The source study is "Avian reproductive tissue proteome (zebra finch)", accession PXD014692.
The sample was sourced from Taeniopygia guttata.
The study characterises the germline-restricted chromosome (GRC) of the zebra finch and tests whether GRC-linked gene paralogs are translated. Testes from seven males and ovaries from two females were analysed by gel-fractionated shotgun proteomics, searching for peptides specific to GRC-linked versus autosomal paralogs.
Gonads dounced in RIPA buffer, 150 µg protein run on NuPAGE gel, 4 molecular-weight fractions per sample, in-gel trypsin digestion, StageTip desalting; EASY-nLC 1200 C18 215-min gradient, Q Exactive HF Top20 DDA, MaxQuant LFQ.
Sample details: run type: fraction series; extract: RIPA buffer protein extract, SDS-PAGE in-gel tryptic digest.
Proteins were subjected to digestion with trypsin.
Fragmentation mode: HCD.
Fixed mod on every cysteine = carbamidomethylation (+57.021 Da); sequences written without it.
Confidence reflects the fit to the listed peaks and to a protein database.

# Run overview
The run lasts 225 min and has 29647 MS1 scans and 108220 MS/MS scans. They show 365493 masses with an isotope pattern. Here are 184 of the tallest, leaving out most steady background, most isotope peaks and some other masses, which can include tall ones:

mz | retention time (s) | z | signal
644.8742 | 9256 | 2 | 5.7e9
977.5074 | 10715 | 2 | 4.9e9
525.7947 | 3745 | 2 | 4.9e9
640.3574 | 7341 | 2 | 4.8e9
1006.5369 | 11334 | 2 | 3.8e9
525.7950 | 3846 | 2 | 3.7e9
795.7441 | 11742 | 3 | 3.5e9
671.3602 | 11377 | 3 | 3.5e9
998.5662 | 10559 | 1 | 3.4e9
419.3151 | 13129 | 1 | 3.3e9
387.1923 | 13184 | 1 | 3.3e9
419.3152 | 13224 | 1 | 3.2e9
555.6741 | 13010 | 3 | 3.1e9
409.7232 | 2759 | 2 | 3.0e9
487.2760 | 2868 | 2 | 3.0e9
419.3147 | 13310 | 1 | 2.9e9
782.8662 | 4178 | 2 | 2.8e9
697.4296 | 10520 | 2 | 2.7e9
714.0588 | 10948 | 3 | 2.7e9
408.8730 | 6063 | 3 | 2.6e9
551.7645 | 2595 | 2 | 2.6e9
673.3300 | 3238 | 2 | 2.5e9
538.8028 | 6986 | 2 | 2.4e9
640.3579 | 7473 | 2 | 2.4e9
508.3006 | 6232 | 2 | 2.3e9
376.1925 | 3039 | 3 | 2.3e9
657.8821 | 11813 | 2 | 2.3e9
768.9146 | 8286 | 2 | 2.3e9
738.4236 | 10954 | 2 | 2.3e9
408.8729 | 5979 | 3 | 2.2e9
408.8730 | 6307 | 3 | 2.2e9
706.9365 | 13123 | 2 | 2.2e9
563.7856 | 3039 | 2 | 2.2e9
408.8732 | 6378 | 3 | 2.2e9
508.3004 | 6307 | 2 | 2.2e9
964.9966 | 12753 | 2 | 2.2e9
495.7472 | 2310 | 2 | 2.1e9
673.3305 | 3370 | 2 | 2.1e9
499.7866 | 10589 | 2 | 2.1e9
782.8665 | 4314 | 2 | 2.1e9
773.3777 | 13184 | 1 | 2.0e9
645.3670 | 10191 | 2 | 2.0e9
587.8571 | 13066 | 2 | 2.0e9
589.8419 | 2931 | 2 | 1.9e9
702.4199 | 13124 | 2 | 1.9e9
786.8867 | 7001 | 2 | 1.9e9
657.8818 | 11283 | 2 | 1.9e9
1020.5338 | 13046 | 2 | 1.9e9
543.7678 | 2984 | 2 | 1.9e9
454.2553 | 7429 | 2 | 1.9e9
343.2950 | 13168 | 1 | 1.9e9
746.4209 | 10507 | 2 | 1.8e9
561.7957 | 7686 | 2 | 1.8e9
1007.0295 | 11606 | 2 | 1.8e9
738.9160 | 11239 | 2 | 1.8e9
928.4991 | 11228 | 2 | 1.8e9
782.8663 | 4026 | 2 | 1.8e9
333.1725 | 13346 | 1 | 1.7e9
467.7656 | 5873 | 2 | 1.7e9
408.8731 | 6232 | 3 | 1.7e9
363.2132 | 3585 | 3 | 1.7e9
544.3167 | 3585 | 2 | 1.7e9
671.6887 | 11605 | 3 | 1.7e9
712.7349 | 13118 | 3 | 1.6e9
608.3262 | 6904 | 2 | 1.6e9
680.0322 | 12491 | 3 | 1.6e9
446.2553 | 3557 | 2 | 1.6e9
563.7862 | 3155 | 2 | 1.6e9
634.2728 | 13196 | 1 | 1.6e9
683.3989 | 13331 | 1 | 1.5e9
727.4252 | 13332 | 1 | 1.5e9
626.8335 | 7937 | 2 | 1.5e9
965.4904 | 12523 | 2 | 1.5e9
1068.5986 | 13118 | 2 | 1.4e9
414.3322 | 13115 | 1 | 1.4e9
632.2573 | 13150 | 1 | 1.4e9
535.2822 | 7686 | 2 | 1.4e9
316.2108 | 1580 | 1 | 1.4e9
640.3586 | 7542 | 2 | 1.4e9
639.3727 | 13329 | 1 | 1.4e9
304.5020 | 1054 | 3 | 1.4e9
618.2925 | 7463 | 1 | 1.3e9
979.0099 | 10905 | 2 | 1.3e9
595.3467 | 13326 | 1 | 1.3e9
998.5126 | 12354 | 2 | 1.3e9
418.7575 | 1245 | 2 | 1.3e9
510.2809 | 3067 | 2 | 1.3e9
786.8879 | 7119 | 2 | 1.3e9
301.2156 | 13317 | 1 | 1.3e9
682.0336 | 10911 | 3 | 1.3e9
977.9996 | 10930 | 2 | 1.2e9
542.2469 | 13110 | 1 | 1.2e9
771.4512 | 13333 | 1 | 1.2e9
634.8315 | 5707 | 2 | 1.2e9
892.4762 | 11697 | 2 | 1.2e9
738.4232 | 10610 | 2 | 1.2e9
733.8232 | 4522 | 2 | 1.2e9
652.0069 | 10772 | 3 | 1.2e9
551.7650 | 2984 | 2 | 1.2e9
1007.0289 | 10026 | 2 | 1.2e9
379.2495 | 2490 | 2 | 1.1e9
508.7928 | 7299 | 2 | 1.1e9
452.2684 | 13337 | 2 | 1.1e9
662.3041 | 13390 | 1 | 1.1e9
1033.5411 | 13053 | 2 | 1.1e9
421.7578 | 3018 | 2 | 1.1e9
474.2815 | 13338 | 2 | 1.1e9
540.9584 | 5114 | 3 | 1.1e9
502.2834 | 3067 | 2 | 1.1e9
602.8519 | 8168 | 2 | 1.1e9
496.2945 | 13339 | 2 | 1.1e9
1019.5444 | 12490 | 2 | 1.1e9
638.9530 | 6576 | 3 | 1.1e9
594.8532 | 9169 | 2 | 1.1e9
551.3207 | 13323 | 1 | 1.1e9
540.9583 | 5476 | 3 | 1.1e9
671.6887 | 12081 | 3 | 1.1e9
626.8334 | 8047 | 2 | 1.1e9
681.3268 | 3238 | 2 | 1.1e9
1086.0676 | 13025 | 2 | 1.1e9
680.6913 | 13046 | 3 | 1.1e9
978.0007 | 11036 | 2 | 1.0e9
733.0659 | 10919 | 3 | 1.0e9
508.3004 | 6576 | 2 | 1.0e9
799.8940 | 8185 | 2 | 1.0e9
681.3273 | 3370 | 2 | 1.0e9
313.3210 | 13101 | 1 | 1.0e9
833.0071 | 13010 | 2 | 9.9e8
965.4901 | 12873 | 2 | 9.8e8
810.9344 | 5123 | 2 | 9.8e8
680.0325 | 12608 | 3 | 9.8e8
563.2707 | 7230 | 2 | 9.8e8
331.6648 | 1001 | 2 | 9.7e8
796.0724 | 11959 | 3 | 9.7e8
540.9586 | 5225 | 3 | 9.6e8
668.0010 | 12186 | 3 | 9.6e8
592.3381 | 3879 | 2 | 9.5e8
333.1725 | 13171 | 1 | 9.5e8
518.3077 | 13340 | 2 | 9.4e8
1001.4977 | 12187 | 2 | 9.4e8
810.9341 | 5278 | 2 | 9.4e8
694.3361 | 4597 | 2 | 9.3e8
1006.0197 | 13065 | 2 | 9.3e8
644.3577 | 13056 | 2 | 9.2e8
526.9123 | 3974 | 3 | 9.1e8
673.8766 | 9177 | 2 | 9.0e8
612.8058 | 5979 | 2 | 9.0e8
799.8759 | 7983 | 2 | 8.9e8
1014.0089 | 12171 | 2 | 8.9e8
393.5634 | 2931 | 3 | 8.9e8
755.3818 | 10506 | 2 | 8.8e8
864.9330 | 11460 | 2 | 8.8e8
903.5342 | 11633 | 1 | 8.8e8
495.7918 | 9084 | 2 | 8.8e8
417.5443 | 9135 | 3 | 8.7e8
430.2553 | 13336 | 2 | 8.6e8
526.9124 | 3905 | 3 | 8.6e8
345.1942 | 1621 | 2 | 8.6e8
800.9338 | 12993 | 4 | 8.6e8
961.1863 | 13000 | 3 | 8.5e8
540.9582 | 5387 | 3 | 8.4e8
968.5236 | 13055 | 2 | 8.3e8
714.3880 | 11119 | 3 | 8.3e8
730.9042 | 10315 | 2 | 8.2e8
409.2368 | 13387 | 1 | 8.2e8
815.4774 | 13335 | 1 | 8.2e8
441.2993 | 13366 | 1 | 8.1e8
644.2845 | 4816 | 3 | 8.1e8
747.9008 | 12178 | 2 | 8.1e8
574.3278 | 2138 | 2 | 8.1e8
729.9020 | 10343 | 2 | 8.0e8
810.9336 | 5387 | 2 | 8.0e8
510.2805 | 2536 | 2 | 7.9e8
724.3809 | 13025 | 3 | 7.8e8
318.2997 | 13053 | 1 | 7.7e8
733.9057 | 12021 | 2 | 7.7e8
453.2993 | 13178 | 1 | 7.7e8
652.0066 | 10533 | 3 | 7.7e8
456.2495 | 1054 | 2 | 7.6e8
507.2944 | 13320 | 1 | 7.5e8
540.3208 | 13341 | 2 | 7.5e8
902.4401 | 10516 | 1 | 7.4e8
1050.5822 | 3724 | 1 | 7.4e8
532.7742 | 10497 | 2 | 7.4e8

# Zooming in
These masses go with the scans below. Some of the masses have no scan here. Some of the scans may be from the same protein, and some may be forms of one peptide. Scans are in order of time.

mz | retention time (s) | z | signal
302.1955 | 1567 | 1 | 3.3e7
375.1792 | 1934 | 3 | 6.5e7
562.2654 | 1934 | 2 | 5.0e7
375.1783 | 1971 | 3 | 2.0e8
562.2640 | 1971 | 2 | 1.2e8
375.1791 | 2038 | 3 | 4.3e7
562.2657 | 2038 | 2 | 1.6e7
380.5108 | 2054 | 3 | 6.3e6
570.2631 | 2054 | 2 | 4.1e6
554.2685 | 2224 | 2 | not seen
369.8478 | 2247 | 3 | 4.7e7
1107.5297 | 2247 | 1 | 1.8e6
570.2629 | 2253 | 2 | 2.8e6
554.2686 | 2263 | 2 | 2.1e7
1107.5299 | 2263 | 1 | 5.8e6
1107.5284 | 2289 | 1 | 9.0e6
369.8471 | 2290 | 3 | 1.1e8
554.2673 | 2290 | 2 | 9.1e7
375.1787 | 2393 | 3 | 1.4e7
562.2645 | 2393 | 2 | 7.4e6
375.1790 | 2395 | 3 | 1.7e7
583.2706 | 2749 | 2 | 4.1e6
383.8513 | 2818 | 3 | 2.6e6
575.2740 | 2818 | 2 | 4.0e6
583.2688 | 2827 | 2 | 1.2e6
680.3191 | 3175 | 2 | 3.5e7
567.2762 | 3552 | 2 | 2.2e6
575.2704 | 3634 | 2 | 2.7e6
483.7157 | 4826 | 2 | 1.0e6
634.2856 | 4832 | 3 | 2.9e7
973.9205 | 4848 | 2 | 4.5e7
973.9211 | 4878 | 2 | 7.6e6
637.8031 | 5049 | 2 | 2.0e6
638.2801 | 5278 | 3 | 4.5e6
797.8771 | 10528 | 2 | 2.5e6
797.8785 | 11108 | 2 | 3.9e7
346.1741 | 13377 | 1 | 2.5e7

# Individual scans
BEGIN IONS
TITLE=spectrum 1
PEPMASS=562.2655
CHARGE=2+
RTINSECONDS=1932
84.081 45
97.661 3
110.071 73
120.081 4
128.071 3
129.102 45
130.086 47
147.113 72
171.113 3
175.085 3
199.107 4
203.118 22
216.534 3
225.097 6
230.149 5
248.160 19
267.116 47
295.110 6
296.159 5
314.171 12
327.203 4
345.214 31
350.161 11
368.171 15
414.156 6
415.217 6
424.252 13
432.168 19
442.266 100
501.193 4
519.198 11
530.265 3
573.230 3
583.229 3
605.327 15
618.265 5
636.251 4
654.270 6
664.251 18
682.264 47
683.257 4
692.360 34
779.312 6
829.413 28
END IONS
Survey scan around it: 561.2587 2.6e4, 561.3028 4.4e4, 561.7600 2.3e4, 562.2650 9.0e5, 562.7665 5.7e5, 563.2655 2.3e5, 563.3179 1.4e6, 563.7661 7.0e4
Fragment ions: y1 +K 147.11, y2 +T 248.16, y3 +P 345.21, y4 +P 442.27, y5 +Y 605.33, y6 +S 692.36, y7 +H 829.41, y7++ 415.22, b2 +M[Oxidation]F 295.11, b3 +H 432.17, b4 +S 519.20, b5 +Y 682.26, b6 +P 779.31, y1-H2O 129.10, y1-NH3 130.09, y2-H2O 230.15, y3-H2O 327.20, y4-H2O 424.25, b3-CH4SO 368.17, b3-H2O 414.16, b4-H2O 501.19, b5-CH4SO 618.27, b5-H2O 664.25, a2 267.12, a5 654.27, precursor-CH4SO++ 530.27, PT-CO internal 171.11, PT internal 199.11, HS internal 225.10, PPT internal 296.16, Imm-K-NH3 84.08, Imm-H 110.07, Imm-F 120.08
Rank 1: M[Oxidation]FHSYPPTK 99%
From: Hemoglobin alpha, subunit D (HBAD, B5FXM1) (or a close relative)

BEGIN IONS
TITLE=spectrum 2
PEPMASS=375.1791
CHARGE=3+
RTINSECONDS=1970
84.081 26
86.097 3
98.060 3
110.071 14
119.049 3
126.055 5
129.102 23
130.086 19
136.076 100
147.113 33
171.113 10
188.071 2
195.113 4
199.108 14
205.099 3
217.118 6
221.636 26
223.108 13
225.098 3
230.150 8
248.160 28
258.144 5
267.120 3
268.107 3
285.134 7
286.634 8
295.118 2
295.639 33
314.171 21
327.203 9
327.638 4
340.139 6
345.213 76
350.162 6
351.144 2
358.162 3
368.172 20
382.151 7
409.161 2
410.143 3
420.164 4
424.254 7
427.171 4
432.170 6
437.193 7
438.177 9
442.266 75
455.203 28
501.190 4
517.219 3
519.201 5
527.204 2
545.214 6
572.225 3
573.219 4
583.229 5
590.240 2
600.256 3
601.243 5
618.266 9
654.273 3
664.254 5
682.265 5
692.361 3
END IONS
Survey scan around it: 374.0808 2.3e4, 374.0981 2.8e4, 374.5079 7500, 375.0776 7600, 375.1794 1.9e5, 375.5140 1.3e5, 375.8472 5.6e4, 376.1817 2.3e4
The same neutral mass as scan 1, at another charge. Recurring here: that scan's b3, b4, b5, y1, y2, y3, y4 and y6.
Fragment ions: y1 +K 147.11, y2 +T 248.16, y3 +P 345.21, y4 +P 442.27, y4++ 221.64, y6 +SY 692.36, b3 +M[Oxidation]FH 432.17, b4 +S 519.20, b5 +Y 682.27, y1-H2O 129.10, y1-NH3 130.09, y2-H2O 230.15, y3-H2O 327.20, y4-H2O 424.25, b3-CH4SO 368.17, b4-CH4SO 455.20, b4-H2O 501.19, b5-CH4SO 618.27, b5-H2O 664.25, a5 654.27, PT-CO internal 171.11, PP internal 195.11, PT internal 199.11, HS internal 225.10, FH internal 285.13, Imm-K-NH3 84.08, Imm-H 110.07, Imm-Y 136.08
Rank 1: M[Oxidation]FHSYPPTK 99%
From: Hemoglobin alpha, subunit D (HBAD, B5FXM1) (or a close relative)

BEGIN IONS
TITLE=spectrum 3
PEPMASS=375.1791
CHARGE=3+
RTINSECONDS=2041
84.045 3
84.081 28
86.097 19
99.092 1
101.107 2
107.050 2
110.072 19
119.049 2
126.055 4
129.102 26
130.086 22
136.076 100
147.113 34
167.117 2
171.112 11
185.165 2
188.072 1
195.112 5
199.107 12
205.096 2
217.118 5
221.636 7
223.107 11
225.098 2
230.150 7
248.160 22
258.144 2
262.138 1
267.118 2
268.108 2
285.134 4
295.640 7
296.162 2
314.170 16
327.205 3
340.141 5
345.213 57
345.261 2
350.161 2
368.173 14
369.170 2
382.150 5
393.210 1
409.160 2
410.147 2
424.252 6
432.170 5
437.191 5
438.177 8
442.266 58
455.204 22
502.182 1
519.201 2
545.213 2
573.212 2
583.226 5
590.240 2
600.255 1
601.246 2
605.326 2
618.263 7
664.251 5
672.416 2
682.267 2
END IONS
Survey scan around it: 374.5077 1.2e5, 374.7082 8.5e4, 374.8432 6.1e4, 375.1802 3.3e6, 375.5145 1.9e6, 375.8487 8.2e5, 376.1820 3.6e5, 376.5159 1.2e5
The same precursor as scan 2. Recurring here: that scan's b3, b4, b5, y1, y2, y3, y4 and y4++.
Fragment ions: y1 +K 147.11, y2 +T 248.16, y3 +P 345.21, y4 +P 442.27, y4++ 221.64, y5 +Y 605.33, b3 +M[Oxidation]FH 432.17, b4 +S 519.20, b5 +Y 682.27, y1-H2O 129.10, y1-NH3 130.09, y2-H2O 230.15, y3-H2O 327.21, y4-H2O 424.25, b3-CH4SO 368.17, b4-CH4SO 455.20, b5-CH4SO 618.26, b5-H2O 664.25, a2 267.12, PP-CO internal 167.12, PT-CO internal 171.11, PP internal 195.11, PT internal 199.11, HS internal 225.10, FH internal 285.13, PPT internal 296.16, Imm-K-NH3 84.08, Imm-K 101.11, Imm-H 110.07, Imm-Y 136.08
Rank 1: M[Oxidation]FHSYPPTK 99%
From: Hemoglobin alpha, subunit D (HBAD, B5FXM1) (or a close relative)

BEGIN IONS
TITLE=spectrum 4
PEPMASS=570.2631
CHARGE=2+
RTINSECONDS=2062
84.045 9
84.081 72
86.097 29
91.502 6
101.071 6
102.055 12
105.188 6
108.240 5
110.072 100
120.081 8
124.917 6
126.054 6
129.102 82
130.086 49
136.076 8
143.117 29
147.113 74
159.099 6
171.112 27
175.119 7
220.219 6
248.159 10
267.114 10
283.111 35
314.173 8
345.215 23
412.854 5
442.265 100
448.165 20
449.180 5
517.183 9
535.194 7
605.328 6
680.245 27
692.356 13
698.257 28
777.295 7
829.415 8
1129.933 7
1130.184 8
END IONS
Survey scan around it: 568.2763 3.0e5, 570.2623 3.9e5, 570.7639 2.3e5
Relative to scan 1, this peptide measures about 16.00 Da heavier. The peaks in common include that scan's y1, y2, y3, y4, y5, y6 and y7. Moved by the same mass: scan 1's b3 to 448.17, b4 to 535.19, b5 to 698.26.
Fragment ions: y1 +K 147.11, y2 +T 248.16, y3 +P 345.22, y4 +P 442.27, y5 +Y 605.33, y6 +S 692.36, y7 +H 829.42, b3 +M[Dioxidation]FH 448.17, b4 +S 535.19, b5 +Y 698.26, y1-H2O 129.10, y1-NH3 130.09, b4-H2O 517.18, b5-H2O 680.25, b6-H2O 777.30, a2 283.11, Imm-K-NH3 84.08, Imm-H 110.07, Imm-F 120.08, Imm-Y 136.08
Rank 1: M[Dioxidation]FHSYPPTK 85% or anything else 15%
From: Hemoglobin alpha, subunit D (HBAD, B5FXM1) (or a close relative)

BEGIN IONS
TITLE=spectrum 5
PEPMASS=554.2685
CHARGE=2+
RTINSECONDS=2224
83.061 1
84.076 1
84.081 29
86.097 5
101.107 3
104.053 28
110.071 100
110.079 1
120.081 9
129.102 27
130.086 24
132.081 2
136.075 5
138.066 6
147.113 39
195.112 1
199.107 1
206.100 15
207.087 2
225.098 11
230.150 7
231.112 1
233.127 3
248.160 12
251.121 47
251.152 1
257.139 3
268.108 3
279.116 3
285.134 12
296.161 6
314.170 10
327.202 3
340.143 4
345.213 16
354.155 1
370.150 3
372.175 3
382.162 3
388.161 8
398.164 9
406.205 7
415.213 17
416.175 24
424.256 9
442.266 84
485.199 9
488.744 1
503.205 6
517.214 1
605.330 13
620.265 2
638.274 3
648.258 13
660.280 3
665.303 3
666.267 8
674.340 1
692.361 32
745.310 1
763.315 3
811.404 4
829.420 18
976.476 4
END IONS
Relative to scan 2, the neutral mass is about 15.99 Da lighter. Shared peaks include scan 2's y1, y2, y3, y4 and y6. Moved by the same mass: scan 2's b3 to 416.18, b4 to 503.21, b5 to 666.27.
Fragment ions: y1 +K 147.11, y2 +T 248.16, y3 +P 345.21, y4 +P 442.27, y5 +Y 605.33, y6 +S 692.36, y7 +H 829.42, y7++ 415.21, y8++ +F 488.74, b2 +MF 279.12, b3 +H 416.18, b4 +S 503.21, b5 +Y 666.27, b6++ +P 382.16, y1-H2O 129.10, y1-NH3 130.09, y2-H2O 230.15, y3-H2O 327.20, y4-H2O 424.26, y7-H2O 811.40, y7-H2O++ 406.21, b3-H2O 398.16, b4-H2O 485.20, b5-H2O 648.26, b6-H2O 745.31, a2 251.12, a5 638.27, PP internal 195.11, PT internal 199.11, HS-H2O internal 207.09, HS internal 225.10, FH-CO internal 257.14, FH internal 285.13, PPT internal 296.16, HSY-H2O internal 370.15, HSY internal 388.16, Imm-K-NH3 84.08, Imm-K 101.11, Imm-M 104.05, Imm-H 110.07, Imm-F 120.08, Imm-Y 136.08
Rank 1: MFHSYPPTK 99%
From: Hemoglobin alpha, subunit D (HBAD, B5FXM1) (or a close relative)

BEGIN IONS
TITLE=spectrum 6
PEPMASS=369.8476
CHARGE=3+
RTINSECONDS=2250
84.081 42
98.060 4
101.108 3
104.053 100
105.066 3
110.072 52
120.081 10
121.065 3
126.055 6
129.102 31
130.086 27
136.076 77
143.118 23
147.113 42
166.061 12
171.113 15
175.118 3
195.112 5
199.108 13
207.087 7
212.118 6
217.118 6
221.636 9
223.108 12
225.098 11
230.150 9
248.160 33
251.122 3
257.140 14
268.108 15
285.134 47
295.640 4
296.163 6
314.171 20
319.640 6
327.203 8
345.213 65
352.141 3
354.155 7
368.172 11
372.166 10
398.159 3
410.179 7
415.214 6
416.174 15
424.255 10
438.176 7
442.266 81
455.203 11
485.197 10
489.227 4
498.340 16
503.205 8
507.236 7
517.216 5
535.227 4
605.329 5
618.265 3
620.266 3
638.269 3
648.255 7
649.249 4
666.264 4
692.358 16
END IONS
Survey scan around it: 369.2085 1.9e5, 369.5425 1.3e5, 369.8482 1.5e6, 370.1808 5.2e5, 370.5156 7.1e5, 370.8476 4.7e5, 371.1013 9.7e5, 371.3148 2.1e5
Same neutral mass as scan 5, in a different charge state and at about the same time. Recurring here: that scan's b5, y1, y2, y3, y4, y5, y6 and y7++.
Fragment ions: y1 +K 147.11, y2 +T 248.16, y3 +P 345.21, y4 +P 442.27, y4++ 221.64, y5 +Y 605.33, y6 +S 692.36, y7++ +H 415.21, b3 +MFH 416.17, b4 +S 503.21, b5 +Y 666.26, y1-H2O 129.10, y1-NH3 130.09, y2-H2O 230.15, y3-H2O 327.20, y4-H2O 424.26, b3-H2O 398.16, b4-H2O 485.20, b5-H2O 648.26, a2 251.12, PT-CO internal 171.11, PP internal 195.11, PT internal 199.11, HS-H2O internal 207.09, HS internal 225.10, FH-CO internal 257.14, FH internal 285.13, FHS-H2O internal 354.16, FHS internal 372.17, FHSY internal 535.23, Imm-K-NH3 84.08, Imm-K 101.11, Imm-M 104.05, Imm-H 110.07, Imm-F 120.08, Imm-Y 136.08
Rank 1: MFHSYPPTK 99%
From: Hemoglobin alpha, subunit D (HBAD, B5FXM1) (or a close relative)

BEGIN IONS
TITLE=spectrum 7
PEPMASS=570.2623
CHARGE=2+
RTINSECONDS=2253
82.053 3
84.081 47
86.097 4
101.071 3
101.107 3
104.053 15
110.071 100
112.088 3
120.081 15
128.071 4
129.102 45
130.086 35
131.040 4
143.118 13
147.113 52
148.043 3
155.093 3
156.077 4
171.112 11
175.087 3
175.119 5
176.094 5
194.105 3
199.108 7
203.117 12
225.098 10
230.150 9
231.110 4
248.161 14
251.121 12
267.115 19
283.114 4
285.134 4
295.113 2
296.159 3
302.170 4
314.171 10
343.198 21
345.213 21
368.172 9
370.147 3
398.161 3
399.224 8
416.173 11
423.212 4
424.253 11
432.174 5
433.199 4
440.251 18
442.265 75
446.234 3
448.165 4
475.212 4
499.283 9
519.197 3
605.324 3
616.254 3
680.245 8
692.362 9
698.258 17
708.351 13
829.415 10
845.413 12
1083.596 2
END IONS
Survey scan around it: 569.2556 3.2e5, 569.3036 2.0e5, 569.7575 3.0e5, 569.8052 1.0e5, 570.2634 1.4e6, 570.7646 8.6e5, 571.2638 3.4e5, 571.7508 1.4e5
Against scan 1, this peptide measures about 15.99 Da heavier. The peaks in common include scan 1's b2, y1, y2, y3, y4, y5 and y6. Shifted by that mass, divided by the ion's charge: scan 1's b3 to 448.17, b5 to 698.26, y7 to 845.41, y7++ to 423.21.
Fragment ions: y1 +K 147.11, y2 +T 248.16, y3 +P 345.21, y4 +P 442.27, y5 +Y 605.32, y6 +S 692.36, y7 +H[Oxidation] 845.41, y7++ 423.21, b2 +M[Oxidation]F 295.11, b3 +H[Oxidation] 448.17, b5 +SY 698.26, b6++ +P 398.16, y1-H2O 129.10, y1-NH3 130.09, y2-H2O 230.15, y4-H2O 424.25, b5-H2O 680.25, a2 267.12, PT-CO internal 171.11, PT internal 199.11, PPT internal 296.16, Imm-K-NH3 84.08, Imm-K 101.11, Imm-M 104.05, Imm-H 110.07, Imm-F 120.08
Rank 1: M[Oxidation]FH[Oxidation]SYPPTK 75% or anything else 25%
From: Hemoglobin alpha, subunit D (HBAD, B5FXM1) (or a close relative), if the peptide is right

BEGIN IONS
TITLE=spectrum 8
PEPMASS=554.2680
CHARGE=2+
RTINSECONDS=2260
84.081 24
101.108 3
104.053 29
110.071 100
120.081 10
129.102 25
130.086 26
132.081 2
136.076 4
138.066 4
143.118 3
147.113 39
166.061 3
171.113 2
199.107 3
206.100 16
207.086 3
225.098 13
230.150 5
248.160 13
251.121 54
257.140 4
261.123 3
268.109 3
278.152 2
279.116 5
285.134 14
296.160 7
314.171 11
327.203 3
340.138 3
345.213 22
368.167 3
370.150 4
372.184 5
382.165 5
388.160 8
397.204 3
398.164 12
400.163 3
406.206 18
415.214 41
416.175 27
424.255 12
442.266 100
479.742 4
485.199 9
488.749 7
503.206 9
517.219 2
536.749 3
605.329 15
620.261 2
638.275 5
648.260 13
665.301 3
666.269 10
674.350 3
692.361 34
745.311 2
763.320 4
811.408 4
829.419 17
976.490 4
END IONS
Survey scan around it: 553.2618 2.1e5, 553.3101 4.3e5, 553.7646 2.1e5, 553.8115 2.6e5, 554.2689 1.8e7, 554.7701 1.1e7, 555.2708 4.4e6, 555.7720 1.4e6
The same neutral mass as scan 6, in a different charge state and at about the same time. Recurring here: scan 6's b5, y1, y2, y3, y4, y5, y6 and y7++.
Fragment ions: y1 +K 147.11, y2 +T 248.16, y3 +P 345.21, y4 +P 442.27, y5 +Y 605.33, y6 +S 692.36, y7 +H 829.42, y7++ 415.21, y8 +F 976.49, y8++ 488.75, b2 +MF 279.12, b3 +H 416.18, b4 +S 503.21, b5 +Y 666.27, b6 +P 763.32, b6++ 382.17, y1-H2O 129.10, y1-NH3 130.09, y2-H2O 230.15, y3-H2O 327.20, y4-H2O 424.26, y6-H2O 674.35, y7-H2O 811.41, y7-H2O++ 406.21, y8-H2O++ 479.74, b3-H2O 398.16, b4-H2O 485.20, b5-H2O 648.26, b6-H2O 745.31, a2 251.12, a5 638.28, PT-CO internal 171.11, PT internal 199.11, HS-H2O internal 207.09, HS internal 225.10, FH-CO internal 257.14, YP internal 261.12, PPT-H2O internal 278.15, FH internal 285.13, PPT internal 296.16, HSY-H2O internal 370.15, HSY internal 388.16, Imm-K-NH3 84.08, Imm-K 101.11, Imm-M 104.05, Imm-H 110.07, Imm-F 120.08, Imm-Y 136.08
Rank 1: MFHSYPPTK 99%
From: Hemoglobin alpha, subunit D (HBAD, B5FXM1) (or a close relative)

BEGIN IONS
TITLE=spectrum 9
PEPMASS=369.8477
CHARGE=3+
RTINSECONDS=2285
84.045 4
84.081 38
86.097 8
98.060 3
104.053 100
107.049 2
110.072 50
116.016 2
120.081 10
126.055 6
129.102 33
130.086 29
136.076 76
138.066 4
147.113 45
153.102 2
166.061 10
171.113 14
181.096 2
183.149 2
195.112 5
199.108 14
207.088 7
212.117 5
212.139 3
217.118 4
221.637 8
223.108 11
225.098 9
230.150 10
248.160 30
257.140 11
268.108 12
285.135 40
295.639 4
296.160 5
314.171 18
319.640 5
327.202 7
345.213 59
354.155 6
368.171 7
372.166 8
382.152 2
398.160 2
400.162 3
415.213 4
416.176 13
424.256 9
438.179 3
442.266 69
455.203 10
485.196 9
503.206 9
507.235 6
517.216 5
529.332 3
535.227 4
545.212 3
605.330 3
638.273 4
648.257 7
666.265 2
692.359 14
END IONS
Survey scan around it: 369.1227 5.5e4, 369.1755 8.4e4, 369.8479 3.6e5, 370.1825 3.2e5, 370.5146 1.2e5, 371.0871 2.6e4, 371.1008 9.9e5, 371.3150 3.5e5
Same neutral mass as scan 8, in a different charge state and at about the same time. Recurring here: scan 8's b5, y1, y2, y3, y4, y5, y6 and y7++.
Fragment ions: y1 +K 147.11, y2 +T 248.16, y3 +P 345.21, y4 +P 442.27, y4++ 221.64, y5 +Y 605.33, y6 +S 692.36, y7++ +H 415.21, b3 +MFH 416.18, b4 +S 503.21, b5 +Y 666.27, y1-H2O 129.10, y1-NH3 130.09, y2-H2O 230.15, y3-H2O 327.20, y4-H2O 424.26, b3-H2O 398.16, b4-H2O 485.20, b5-H2O 648.26, a5 638.27, PT-CO internal 171.11, PT-H2O internal 181.10, PP internal 195.11, PT internal 199.11, HS-H2O internal 207.09, HS internal 225.10, FH-CO internal 257.14, FH internal 285.14, PPT internal 296.16, FHS-H2O internal 354.16, FHS internal 372.17, FHSY internal 535.23, Imm-K-NH3 84.08, Imm-M 104.05, Imm-H 110.07, Imm-F 120.08, Imm-Y 136.08
Rank 1: MFHSYPPTK 99%
From: Hemoglobin alpha, subunit D (HBAD, B5FXM1) (or a close relative)

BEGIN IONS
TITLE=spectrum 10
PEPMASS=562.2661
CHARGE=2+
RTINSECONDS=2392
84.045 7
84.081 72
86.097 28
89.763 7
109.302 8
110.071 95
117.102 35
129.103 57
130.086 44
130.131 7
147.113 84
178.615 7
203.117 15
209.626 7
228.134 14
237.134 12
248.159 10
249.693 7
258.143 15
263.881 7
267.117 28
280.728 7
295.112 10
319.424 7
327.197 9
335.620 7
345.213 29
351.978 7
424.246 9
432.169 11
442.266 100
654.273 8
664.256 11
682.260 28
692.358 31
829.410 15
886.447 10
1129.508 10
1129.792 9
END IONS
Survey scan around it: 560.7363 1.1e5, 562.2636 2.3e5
Same precursor as scan 1, but 8 min later. Recurring here: scan 1's b3, b5, y1, y2, y3, y4, y6 and y7.
Fragment ions: y1 +K 147.11, y2 +T 248.16, y3 +P 345.21, y4 +P 442.27, y6 +SY 692.36, y7 +H 829.41, b2 +M[Oxidation]F 295.11, b3 +H 432.17, b5 +SY 682.26, y1-H2O 129.10, y1-NH3 130.09, y3-H2O 327.20, b5-H2O 664.26, a2 267.12, a5 654.27, Imm-K-NH3 84.08, Imm-H 110.07
Rank 1: M[Oxidation]FHSYPPTK 99%
From: Hemoglobin alpha, subunit D (HBAD, B5FXM1) (or a close relative)

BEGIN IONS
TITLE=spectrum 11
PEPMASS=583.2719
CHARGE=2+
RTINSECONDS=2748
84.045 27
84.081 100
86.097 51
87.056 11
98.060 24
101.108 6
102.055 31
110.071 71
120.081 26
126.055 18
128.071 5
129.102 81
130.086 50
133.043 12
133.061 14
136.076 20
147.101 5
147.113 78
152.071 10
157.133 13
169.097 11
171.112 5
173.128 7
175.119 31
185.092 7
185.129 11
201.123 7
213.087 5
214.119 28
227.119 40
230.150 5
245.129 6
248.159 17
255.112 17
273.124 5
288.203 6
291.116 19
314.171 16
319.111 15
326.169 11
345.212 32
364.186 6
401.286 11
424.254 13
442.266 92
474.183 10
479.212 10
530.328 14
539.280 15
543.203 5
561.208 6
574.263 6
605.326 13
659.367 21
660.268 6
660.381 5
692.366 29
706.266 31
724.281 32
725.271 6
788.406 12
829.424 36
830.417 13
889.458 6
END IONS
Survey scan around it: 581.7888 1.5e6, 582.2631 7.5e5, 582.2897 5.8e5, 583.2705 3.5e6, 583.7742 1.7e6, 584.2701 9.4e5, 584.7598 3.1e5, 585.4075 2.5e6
Against scan 10, the neutral mass is about 42.01 Da heavier. Recurring here: that scan's y1, y2, y3, y4, y6 and y7. Moved by the same mass: that scan's b3 to 474.18, b5 to 724.28.
Fragment ions: y1 +K 147.11, y2 +T 248.16, y3 +P 345.21, y4 +P 442.27, y5 +Y 605.33, y6 +S 692.37, y7 +H 829.42, b3 +[Acetyl]-M[Oxidation]FH 474.18, b4 +S 561.21, b5 +Y 724.28, y1-H2O 129.10, y1-NH3 130.09, y2-H2O 230.15, y4-H2O 424.25, b2-CH4SO 273.12, b2-H2O 319.11, b4-H2O 543.20, b5-H2O 706.27, precursor-H2O++ 574.26, Imm-K-NH3 84.08, Imm-K 101.11, Imm-H 110.07, Imm-F 120.08, Imm-Y 136.08
Rank 1: [Acetyl]-M[Oxidation]FHSYPPTK 70% or anything else 30%
From: Hemoglobin alpha, subunit D (HBAD, B5FXM1) (or a close relative), if the peptide is right

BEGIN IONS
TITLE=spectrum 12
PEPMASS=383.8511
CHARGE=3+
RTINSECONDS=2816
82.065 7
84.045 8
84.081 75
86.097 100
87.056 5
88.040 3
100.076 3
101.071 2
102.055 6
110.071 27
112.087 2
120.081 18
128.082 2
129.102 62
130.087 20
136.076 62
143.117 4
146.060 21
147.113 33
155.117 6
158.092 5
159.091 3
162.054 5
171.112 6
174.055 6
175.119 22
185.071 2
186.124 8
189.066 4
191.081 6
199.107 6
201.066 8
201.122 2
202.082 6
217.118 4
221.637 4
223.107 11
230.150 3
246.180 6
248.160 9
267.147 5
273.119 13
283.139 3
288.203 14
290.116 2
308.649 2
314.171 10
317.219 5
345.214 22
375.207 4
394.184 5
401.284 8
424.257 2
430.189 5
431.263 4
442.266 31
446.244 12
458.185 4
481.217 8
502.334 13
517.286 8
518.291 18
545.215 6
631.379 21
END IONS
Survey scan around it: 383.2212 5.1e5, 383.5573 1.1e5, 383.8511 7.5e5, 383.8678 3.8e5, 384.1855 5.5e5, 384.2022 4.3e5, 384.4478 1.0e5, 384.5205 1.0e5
Relative to scan 5, this peptide measures about 42.01 Da heavier. Recurring here: scan 5's y1, y2, y3 and y4. Moved by the same mass: scan 5's b3 to 458.19, b4 to 545.22.
Fragment ions: y1 +K 147.11, y2 +T 248.16, y3 +P 345.21, y4 +P 442.27, y4++ 221.64, b3 +[Acetyl]-MFH 458.19, b4 +S 545.22, y1-H2O 129.10, y1-NH3 130.09, y2-H2O 230.15, y4-H2O 424.26, a3 430.19, Imm-K-NH3 84.08, Imm-H 110.07, Imm-F 120.08, Imm-Y 136.08
Rank 1: [Acetyl]-MFHSYPPTK 85% or anything else 15%
From: Hemoglobin alpha, subunit D (HBAD, B5FXM1) (or a close relative)

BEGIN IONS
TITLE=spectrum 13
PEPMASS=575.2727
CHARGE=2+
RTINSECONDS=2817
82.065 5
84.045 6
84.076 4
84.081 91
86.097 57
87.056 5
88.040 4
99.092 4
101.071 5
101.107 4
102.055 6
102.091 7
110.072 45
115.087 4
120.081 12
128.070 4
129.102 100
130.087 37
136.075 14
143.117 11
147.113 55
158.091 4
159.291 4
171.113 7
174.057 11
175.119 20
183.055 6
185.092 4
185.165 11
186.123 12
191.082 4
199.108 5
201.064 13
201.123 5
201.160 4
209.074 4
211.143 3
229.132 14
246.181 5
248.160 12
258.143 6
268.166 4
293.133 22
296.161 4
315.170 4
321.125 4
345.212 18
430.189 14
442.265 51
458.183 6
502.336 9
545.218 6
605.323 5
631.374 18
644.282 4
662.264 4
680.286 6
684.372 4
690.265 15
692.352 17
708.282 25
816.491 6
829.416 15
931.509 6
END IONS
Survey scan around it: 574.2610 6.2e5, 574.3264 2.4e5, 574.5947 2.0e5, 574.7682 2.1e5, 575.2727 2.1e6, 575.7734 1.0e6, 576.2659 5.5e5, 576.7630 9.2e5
The same neutral mass as scan 12, in a different charge state and at about the same time. The peaks in common include that scan's b3, b4, y1, y2, y3 and y4.
Fragment ions: y1 +K 147.11, y2 +T 248.16, y3 +P 345.21, y4 +P 442.27, y5 +Y 605.32, y6 +S 692.35, y7 +H 829.42, b1 +[Acetyl]-M 174.06, b2 +F 321.13, b3 +H 458.18, b4 +S 545.22, b5 +Y 708.28, y1-H2O 129.10, y1-NH3 130.09, b5-H2O 690.27, a2 293.13, a3 430.19, a5 680.29, PT-CO internal 171.11, PT internal 199.11, PPT internal 296.16, Imm-K-NH3 84.08, Imm-K 101.11, Imm-H 110.07, Imm-F 120.08, Imm-Y 136.08
Rank 1: [Acetyl]-MFHSYPPTK 85% or anything else 15%
From: Hemoglobin alpha, subunit D (HBAD, B5FXM1) (or a close relative)

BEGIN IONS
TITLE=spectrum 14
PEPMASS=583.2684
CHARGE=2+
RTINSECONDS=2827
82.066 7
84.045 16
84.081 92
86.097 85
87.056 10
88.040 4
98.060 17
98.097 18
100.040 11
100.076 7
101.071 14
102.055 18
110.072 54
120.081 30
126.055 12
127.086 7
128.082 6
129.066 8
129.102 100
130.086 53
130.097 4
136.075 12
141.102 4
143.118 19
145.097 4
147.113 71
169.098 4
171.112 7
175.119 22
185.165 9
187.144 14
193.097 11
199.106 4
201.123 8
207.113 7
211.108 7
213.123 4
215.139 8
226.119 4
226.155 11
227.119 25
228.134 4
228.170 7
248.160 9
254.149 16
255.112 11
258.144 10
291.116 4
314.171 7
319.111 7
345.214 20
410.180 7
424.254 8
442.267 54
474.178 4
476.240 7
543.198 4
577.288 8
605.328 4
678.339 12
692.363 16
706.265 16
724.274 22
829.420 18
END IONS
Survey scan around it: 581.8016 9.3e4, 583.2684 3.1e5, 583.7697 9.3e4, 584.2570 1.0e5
Against scan 12, the neutral mass is about 15.99 Da heavier. Recurring here: scan 12's y1, y2, y3 and y4. Shifted by that mass: scan 12's b3 to 474.18.
Fragment ions: y1 +K 147.11, y2 +T 248.16, y3 +P 345.21, y4 +P 442.27, y5 +Y 605.33, y6 +S 692.36, y7 +H 829.42, b3 +[Acetyl]-M[Oxidation]FH 474.18, b5 +SY 724.27, y1-H2O 129.10, y1-NH3 130.09, y4-H2O 424.25, y4-NH3++ 213.12, b2-H2O 319.11, b3-CH4SO 410.18, b4-H2O 543.20, b5-H2O 706.27, Imm-K-NH3 84.08, Imm-H 110.07, Imm-F 120.08, Imm-Y 136.08
Rank 1: [Acetyl]-M[Oxidation]FHSYPPTK 65% or anything else 35%
From: Hemoglobin alpha, subunit D (HBAD, B5FXM1) (or a close relative), if the peptide is right

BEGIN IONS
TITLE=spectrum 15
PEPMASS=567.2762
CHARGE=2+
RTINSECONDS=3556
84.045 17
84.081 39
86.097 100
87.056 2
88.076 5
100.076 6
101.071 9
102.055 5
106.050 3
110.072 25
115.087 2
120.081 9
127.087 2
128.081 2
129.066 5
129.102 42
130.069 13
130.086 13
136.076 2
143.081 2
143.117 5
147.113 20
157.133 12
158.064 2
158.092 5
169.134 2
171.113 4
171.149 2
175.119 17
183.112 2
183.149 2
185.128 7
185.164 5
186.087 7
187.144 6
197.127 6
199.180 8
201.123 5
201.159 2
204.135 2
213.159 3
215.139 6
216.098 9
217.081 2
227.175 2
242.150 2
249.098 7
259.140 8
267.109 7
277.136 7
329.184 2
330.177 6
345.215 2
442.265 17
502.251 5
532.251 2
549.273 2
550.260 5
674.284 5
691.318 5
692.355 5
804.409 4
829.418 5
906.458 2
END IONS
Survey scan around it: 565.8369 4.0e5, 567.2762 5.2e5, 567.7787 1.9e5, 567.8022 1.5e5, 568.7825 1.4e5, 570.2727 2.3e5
Against scan 5, this peptide measures about 26.02 Da heavier. Shared peaks include scan 5's y1, y3, y4, y6 and y7.
Fragment ions: y1 +K 147.11, y3 +PT 345.22, y4 +P 442.27, y6 +SY 692.36, y7 +H 829.42, b1 +[Delta:H(2)C(2)]-M 158.06, y1-H2O 129.10, y1-NH3 130.09, b5-H2O 674.28, a1 130.07, a2 277.14, Imm-K-NH3 84.08, Imm-H 110.07, Imm-F 120.08, Imm-Y 136.08
Rank 1: [Delta:H(2)C(2)]-MFHSYPPTK 80% or anything else 20%
From: Hemoglobin alpha, subunit D (HBAD, B5FXM1) (or a close relative), if the peptide is right

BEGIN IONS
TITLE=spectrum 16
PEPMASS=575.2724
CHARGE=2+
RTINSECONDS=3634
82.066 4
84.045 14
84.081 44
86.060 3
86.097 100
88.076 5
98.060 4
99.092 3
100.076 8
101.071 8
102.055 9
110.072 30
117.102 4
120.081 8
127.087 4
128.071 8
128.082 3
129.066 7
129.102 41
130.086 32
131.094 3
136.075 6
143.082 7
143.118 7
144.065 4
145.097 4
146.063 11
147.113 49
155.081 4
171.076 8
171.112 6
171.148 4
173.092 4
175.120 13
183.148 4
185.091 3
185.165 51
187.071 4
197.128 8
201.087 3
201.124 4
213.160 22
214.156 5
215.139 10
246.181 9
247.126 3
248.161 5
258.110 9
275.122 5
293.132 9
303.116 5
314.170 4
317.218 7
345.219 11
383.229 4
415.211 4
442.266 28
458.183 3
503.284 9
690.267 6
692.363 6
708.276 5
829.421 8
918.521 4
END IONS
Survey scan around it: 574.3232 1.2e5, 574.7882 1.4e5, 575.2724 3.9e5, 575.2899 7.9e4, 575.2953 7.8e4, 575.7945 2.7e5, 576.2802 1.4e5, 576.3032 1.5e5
Same precursor as scan 13, but 14 min later. The peaks in common include scan 13's b3, b5, y1, y2, y4, y6 and y7.
Fragment ions: y1 +K 147.11, y2 +T 248.16, y4 +PP 442.27, y6 +SY 692.36, y7 +H 829.42, y7++ 415.21, b3 +[Acetyl]-MFH 458.18, b5 +SY 708.28, y1-H2O 129.10, y1-NH3 130.09, b2-H2O 303.12, b5-H2O 690.27, a1 146.06, a2 293.13, Imm-K-NH3 84.08, Imm-H 110.07, Imm-F 120.08, Imm-Y 136.08
Rank 1: [Acetyl]-MFHSYPPTK 65% or anything else 35%
From: Hemoglobin alpha, subunit D (HBAD, B5FXM1) (or a close relative), if the peptide is right

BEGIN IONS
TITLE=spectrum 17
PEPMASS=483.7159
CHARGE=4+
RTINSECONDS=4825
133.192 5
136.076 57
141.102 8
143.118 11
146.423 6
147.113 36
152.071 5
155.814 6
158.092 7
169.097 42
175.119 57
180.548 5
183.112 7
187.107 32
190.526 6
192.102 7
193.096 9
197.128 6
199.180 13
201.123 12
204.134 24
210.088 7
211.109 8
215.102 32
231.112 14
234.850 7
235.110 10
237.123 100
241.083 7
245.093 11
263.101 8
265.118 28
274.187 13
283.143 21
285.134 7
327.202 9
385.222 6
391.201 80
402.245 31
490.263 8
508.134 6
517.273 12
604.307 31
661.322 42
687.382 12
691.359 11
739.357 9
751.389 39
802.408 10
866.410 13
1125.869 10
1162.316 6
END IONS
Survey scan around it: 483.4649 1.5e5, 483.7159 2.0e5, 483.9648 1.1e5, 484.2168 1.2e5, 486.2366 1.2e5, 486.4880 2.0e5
Fragment ions: y1 +R 175.12, y2 +V 274.19, y3 +Q 402.25, y4 +D 517.27, y5 +S 604.31, y6 +G 661.32, b2 +TY 265.12, y1-NH3 158.09, y3-NH3 385.22, a2 237.12, Imm-Y 136.08
Rank 1: TYFPHFDM[Oxidation]SQGSDQVR with an M+1 precursor 80% or anything else 20%
From: Hemoglobin alpha, subunit D (HBAD, B5FXM1) (or a close relative), if the peptide is right

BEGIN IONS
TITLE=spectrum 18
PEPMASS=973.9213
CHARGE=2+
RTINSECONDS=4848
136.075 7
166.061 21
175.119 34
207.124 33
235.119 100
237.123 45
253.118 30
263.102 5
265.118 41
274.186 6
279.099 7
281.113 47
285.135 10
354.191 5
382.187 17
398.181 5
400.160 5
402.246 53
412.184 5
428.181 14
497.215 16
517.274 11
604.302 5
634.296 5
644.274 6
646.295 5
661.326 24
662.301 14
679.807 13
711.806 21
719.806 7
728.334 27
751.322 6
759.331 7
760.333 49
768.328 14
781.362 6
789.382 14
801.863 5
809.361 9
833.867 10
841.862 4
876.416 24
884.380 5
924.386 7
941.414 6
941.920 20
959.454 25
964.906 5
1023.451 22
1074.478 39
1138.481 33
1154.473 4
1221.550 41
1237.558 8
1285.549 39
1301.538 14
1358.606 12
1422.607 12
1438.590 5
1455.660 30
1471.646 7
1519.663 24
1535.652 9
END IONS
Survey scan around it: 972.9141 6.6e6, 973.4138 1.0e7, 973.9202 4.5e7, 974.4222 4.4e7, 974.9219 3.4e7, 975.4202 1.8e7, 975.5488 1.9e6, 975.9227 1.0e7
Fragment ions: -
Rank 1: no reliable match

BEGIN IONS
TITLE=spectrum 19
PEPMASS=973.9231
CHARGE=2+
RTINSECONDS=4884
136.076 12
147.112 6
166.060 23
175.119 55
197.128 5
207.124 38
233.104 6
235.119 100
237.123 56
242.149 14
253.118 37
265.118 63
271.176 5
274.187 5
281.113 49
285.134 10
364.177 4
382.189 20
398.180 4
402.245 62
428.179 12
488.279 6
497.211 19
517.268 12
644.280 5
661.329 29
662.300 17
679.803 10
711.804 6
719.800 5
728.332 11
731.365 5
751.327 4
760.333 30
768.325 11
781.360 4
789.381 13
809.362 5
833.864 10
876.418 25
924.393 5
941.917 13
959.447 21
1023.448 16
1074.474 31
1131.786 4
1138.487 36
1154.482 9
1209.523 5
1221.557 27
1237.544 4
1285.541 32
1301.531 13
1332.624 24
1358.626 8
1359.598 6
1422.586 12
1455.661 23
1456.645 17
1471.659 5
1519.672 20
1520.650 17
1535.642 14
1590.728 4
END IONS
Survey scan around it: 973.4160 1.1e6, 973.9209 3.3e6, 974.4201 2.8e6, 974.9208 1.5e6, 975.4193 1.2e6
Fragment ions: -
Rank 1: unidentified

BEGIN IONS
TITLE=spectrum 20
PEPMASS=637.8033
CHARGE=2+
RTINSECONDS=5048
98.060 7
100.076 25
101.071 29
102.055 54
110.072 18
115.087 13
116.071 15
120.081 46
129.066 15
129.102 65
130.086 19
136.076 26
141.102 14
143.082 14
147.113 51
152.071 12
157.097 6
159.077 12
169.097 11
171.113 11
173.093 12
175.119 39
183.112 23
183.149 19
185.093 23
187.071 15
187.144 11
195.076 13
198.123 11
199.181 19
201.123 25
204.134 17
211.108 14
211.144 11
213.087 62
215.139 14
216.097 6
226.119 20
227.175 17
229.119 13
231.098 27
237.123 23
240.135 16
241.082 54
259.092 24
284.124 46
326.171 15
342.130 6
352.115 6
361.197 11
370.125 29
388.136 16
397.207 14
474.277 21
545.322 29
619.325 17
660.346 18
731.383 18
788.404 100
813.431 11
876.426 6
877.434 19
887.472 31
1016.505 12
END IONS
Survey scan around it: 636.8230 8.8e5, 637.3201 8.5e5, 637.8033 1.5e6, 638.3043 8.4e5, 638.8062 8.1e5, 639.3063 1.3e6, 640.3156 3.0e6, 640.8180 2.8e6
Fragment ions: y1 +R 175.12, y2 +W 361.20, y3 +L 474.28, y4 +A 545.32, y5 +D 660.35, y6 +A 731.38, y7 +G 788.40, y8 +V 887.47, y9 +E 1016.51, b2 +EE 259.09, b3 +E 388.14, b2-H2O 241.08, b3-H2O 370.13, a1 102.06, a2 231.10
Rank 1: EEEVGADALWR 99%
From: Hemoglobin alpha, subunit D (HBAD, B5FXM1) (or a close relative)

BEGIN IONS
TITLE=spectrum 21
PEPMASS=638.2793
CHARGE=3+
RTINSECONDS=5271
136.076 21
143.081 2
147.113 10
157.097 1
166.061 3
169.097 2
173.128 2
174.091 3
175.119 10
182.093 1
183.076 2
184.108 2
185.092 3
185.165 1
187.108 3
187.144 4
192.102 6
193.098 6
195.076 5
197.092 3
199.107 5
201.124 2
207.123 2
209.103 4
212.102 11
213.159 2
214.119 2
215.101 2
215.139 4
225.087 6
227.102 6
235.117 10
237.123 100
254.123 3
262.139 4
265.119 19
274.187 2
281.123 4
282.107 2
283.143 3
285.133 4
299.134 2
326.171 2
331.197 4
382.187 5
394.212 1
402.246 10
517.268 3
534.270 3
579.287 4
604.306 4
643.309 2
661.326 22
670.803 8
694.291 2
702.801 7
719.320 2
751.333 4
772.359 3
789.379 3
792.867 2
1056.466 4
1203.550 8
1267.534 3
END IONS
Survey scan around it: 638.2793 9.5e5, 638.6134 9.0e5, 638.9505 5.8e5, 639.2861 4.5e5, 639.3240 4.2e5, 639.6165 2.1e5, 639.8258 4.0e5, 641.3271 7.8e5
Fragment ions: y1 +R 175.12, y2 +V 274.19, y3 +Q 402.25, y4 +D 517.27, y5 +S 604.31, y6 +G 661.33, y7 +Q 789.38, y11 1267.53, y12++ +H 702.80, y13++ +P 751.33, b2 +TY 265.12, y6-H2O 643.31, y7-NH3 772.36, y10-CH4SO 1056.47, y12-CH4SO++ 670.80, y12-NH3++ 694.29, a2 237.12, PH-CO internal 207.12, PH internal 235.12, HF internal 285.13, FPH internal 382.19, Imm-Y 136.08
Rank 1: TYFPHFD[Dehydrated]M[Oxidation]SQGSDQVR 70% or TYFPHFDM[Oxidation]S[Dehydrated]QGSDQVR 20%
The site of the modification is ambiguous.
From: Hemoglobin alpha, subunit D (HBAD, B5FXM1) (or a close relative)

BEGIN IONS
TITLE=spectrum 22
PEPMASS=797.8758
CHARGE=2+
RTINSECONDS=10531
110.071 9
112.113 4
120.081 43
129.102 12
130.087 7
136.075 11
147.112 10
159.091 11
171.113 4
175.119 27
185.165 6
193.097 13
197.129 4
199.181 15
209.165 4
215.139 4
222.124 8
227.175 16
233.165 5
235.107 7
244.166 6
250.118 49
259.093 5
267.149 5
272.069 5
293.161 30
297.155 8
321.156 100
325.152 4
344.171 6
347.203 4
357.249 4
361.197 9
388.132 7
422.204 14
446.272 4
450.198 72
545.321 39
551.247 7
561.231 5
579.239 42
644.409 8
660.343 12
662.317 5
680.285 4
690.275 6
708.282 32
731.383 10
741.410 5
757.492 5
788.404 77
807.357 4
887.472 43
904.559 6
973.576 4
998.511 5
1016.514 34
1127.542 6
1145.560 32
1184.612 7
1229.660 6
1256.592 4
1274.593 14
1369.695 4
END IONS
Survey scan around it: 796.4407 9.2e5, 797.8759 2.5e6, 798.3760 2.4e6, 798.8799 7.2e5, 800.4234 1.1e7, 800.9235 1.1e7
Fragment ions: -
Rank 1: unassigned

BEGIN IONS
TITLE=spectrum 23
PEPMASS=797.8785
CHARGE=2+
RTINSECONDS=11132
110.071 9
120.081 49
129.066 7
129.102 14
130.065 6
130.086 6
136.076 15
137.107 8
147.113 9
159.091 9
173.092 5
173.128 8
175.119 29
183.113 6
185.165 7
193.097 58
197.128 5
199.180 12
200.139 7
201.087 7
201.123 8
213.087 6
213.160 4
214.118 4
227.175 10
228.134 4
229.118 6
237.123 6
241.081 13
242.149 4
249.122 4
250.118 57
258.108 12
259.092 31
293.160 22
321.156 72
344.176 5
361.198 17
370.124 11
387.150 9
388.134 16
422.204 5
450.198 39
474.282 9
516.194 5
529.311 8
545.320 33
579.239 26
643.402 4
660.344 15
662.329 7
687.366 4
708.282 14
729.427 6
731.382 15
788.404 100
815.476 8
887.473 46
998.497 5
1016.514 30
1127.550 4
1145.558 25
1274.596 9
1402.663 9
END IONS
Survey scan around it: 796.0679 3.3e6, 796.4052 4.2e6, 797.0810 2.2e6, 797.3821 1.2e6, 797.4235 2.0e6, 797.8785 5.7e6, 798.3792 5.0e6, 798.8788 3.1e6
Fragment ions: -
Rank 1: no reliable match

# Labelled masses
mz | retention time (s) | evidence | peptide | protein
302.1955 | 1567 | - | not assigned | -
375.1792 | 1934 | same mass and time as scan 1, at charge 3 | M[Oxidation]FHSYPPTK | HBAD (or a close relative)
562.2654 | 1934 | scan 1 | M[Oxidation]FHSYPPTK | HBAD (or a close relative)
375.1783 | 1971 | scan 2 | M[Oxidation]FHSYPPTK | HBAD (or a close relative)
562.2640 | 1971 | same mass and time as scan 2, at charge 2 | M[Oxidation]FHSYPPTK | HBAD (or a close relative)
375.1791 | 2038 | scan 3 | M[Oxidation]FHSYPPTK | HBAD (or a close relative)
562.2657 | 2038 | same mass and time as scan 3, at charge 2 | M[Oxidation]FHSYPPTK | HBAD (or a close relative)
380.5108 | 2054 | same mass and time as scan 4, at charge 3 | M[Dioxidation]FHSYPPTK | HBAD (or a close relative)
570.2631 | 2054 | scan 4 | M[Dioxidation]FHSYPPTK | HBAD (or a close relative)
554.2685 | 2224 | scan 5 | MFHSYPPTK | HBAD (or a close relative)
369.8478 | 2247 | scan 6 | MFHSYPPTK | HBAD (or a close relative)
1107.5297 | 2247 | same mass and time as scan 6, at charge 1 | MFHSYPPTK | HBAD (or a close relative)
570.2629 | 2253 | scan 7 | M[Oxidation]FH[Oxidation]SYPPTK (uncertain) | HBAD (or a close relative), if the peptide is right
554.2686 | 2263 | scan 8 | MFHSYPPTK | HBAD (or a close relative)
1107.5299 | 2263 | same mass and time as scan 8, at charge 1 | MFHSYPPTK | HBAD (or a close relative)
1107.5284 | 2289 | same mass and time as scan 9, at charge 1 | MFHSYPPTK | HBAD (or a close relative)
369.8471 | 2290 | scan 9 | MFHSYPPTK | HBAD (or a close relative)
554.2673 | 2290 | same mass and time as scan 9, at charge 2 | MFHSYPPTK | HBAD (or a close relative)
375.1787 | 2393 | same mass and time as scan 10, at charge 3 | M[Oxidation]FHSYPPTK | HBAD (or a close relative)
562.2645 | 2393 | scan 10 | M[Oxidation]FHSYPPTK | HBAD (or a close relative)
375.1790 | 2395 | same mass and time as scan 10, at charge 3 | M[Oxidation]FHSYPPTK | HBAD (or a close relative)
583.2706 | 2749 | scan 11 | [Acetyl]-M[Oxidation]FHSYPPTK (uncertain) | HBAD (or a close relative), if the peptide is right
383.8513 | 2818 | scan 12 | [Acetyl]-MFHSYPPTK | HBAD (or a close relative)
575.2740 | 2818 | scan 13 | [Acetyl]-MFHSYPPTK | HBAD (or a close relative)
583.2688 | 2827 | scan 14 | [Acetyl]-M[Oxidation]FHSYPPTK (uncertain) | HBAD (or a close relative), if the peptide is right
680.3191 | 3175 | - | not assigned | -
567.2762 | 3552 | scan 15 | [Delta:H(2)C(2)]-MFHSYPPTK (uncertain) | HBAD (or a close relative), if the peptide is right
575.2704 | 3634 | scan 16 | [Acetyl]-MFHSYPPTK (uncertain) | HBAD (or a close relative), if the peptide is right
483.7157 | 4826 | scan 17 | TYFPHFDM[Oxidation]SQGSDQVR with an M+1 precursor (uncertain) | HBAD (or a close relative), if the peptide is right
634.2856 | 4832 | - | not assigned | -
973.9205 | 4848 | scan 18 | not assigned | -
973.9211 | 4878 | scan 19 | not assigned | -
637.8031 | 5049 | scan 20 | EEEVGADALWR | HBAD (or a close relative)
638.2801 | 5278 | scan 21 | TYFPHFD[Dehydrated]M[Oxidation]SQGSDQVR (site uncertain) | HBAD (or a close relative)
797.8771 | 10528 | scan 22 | not assigned | -
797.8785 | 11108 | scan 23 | not assigned | -
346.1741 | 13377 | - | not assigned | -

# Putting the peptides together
- Scans 1, 2, 3, 4, 5, 6, 8, 9, 10, 12, 13, 20 and 21: 3 peptides of Hemoglobin alpha, subunit D (HBAD, B5FXM1). These scans cover residues 21-56 of its 141 residues. Scans 7, 11, 14, 15, 16 and 17 may belong here too.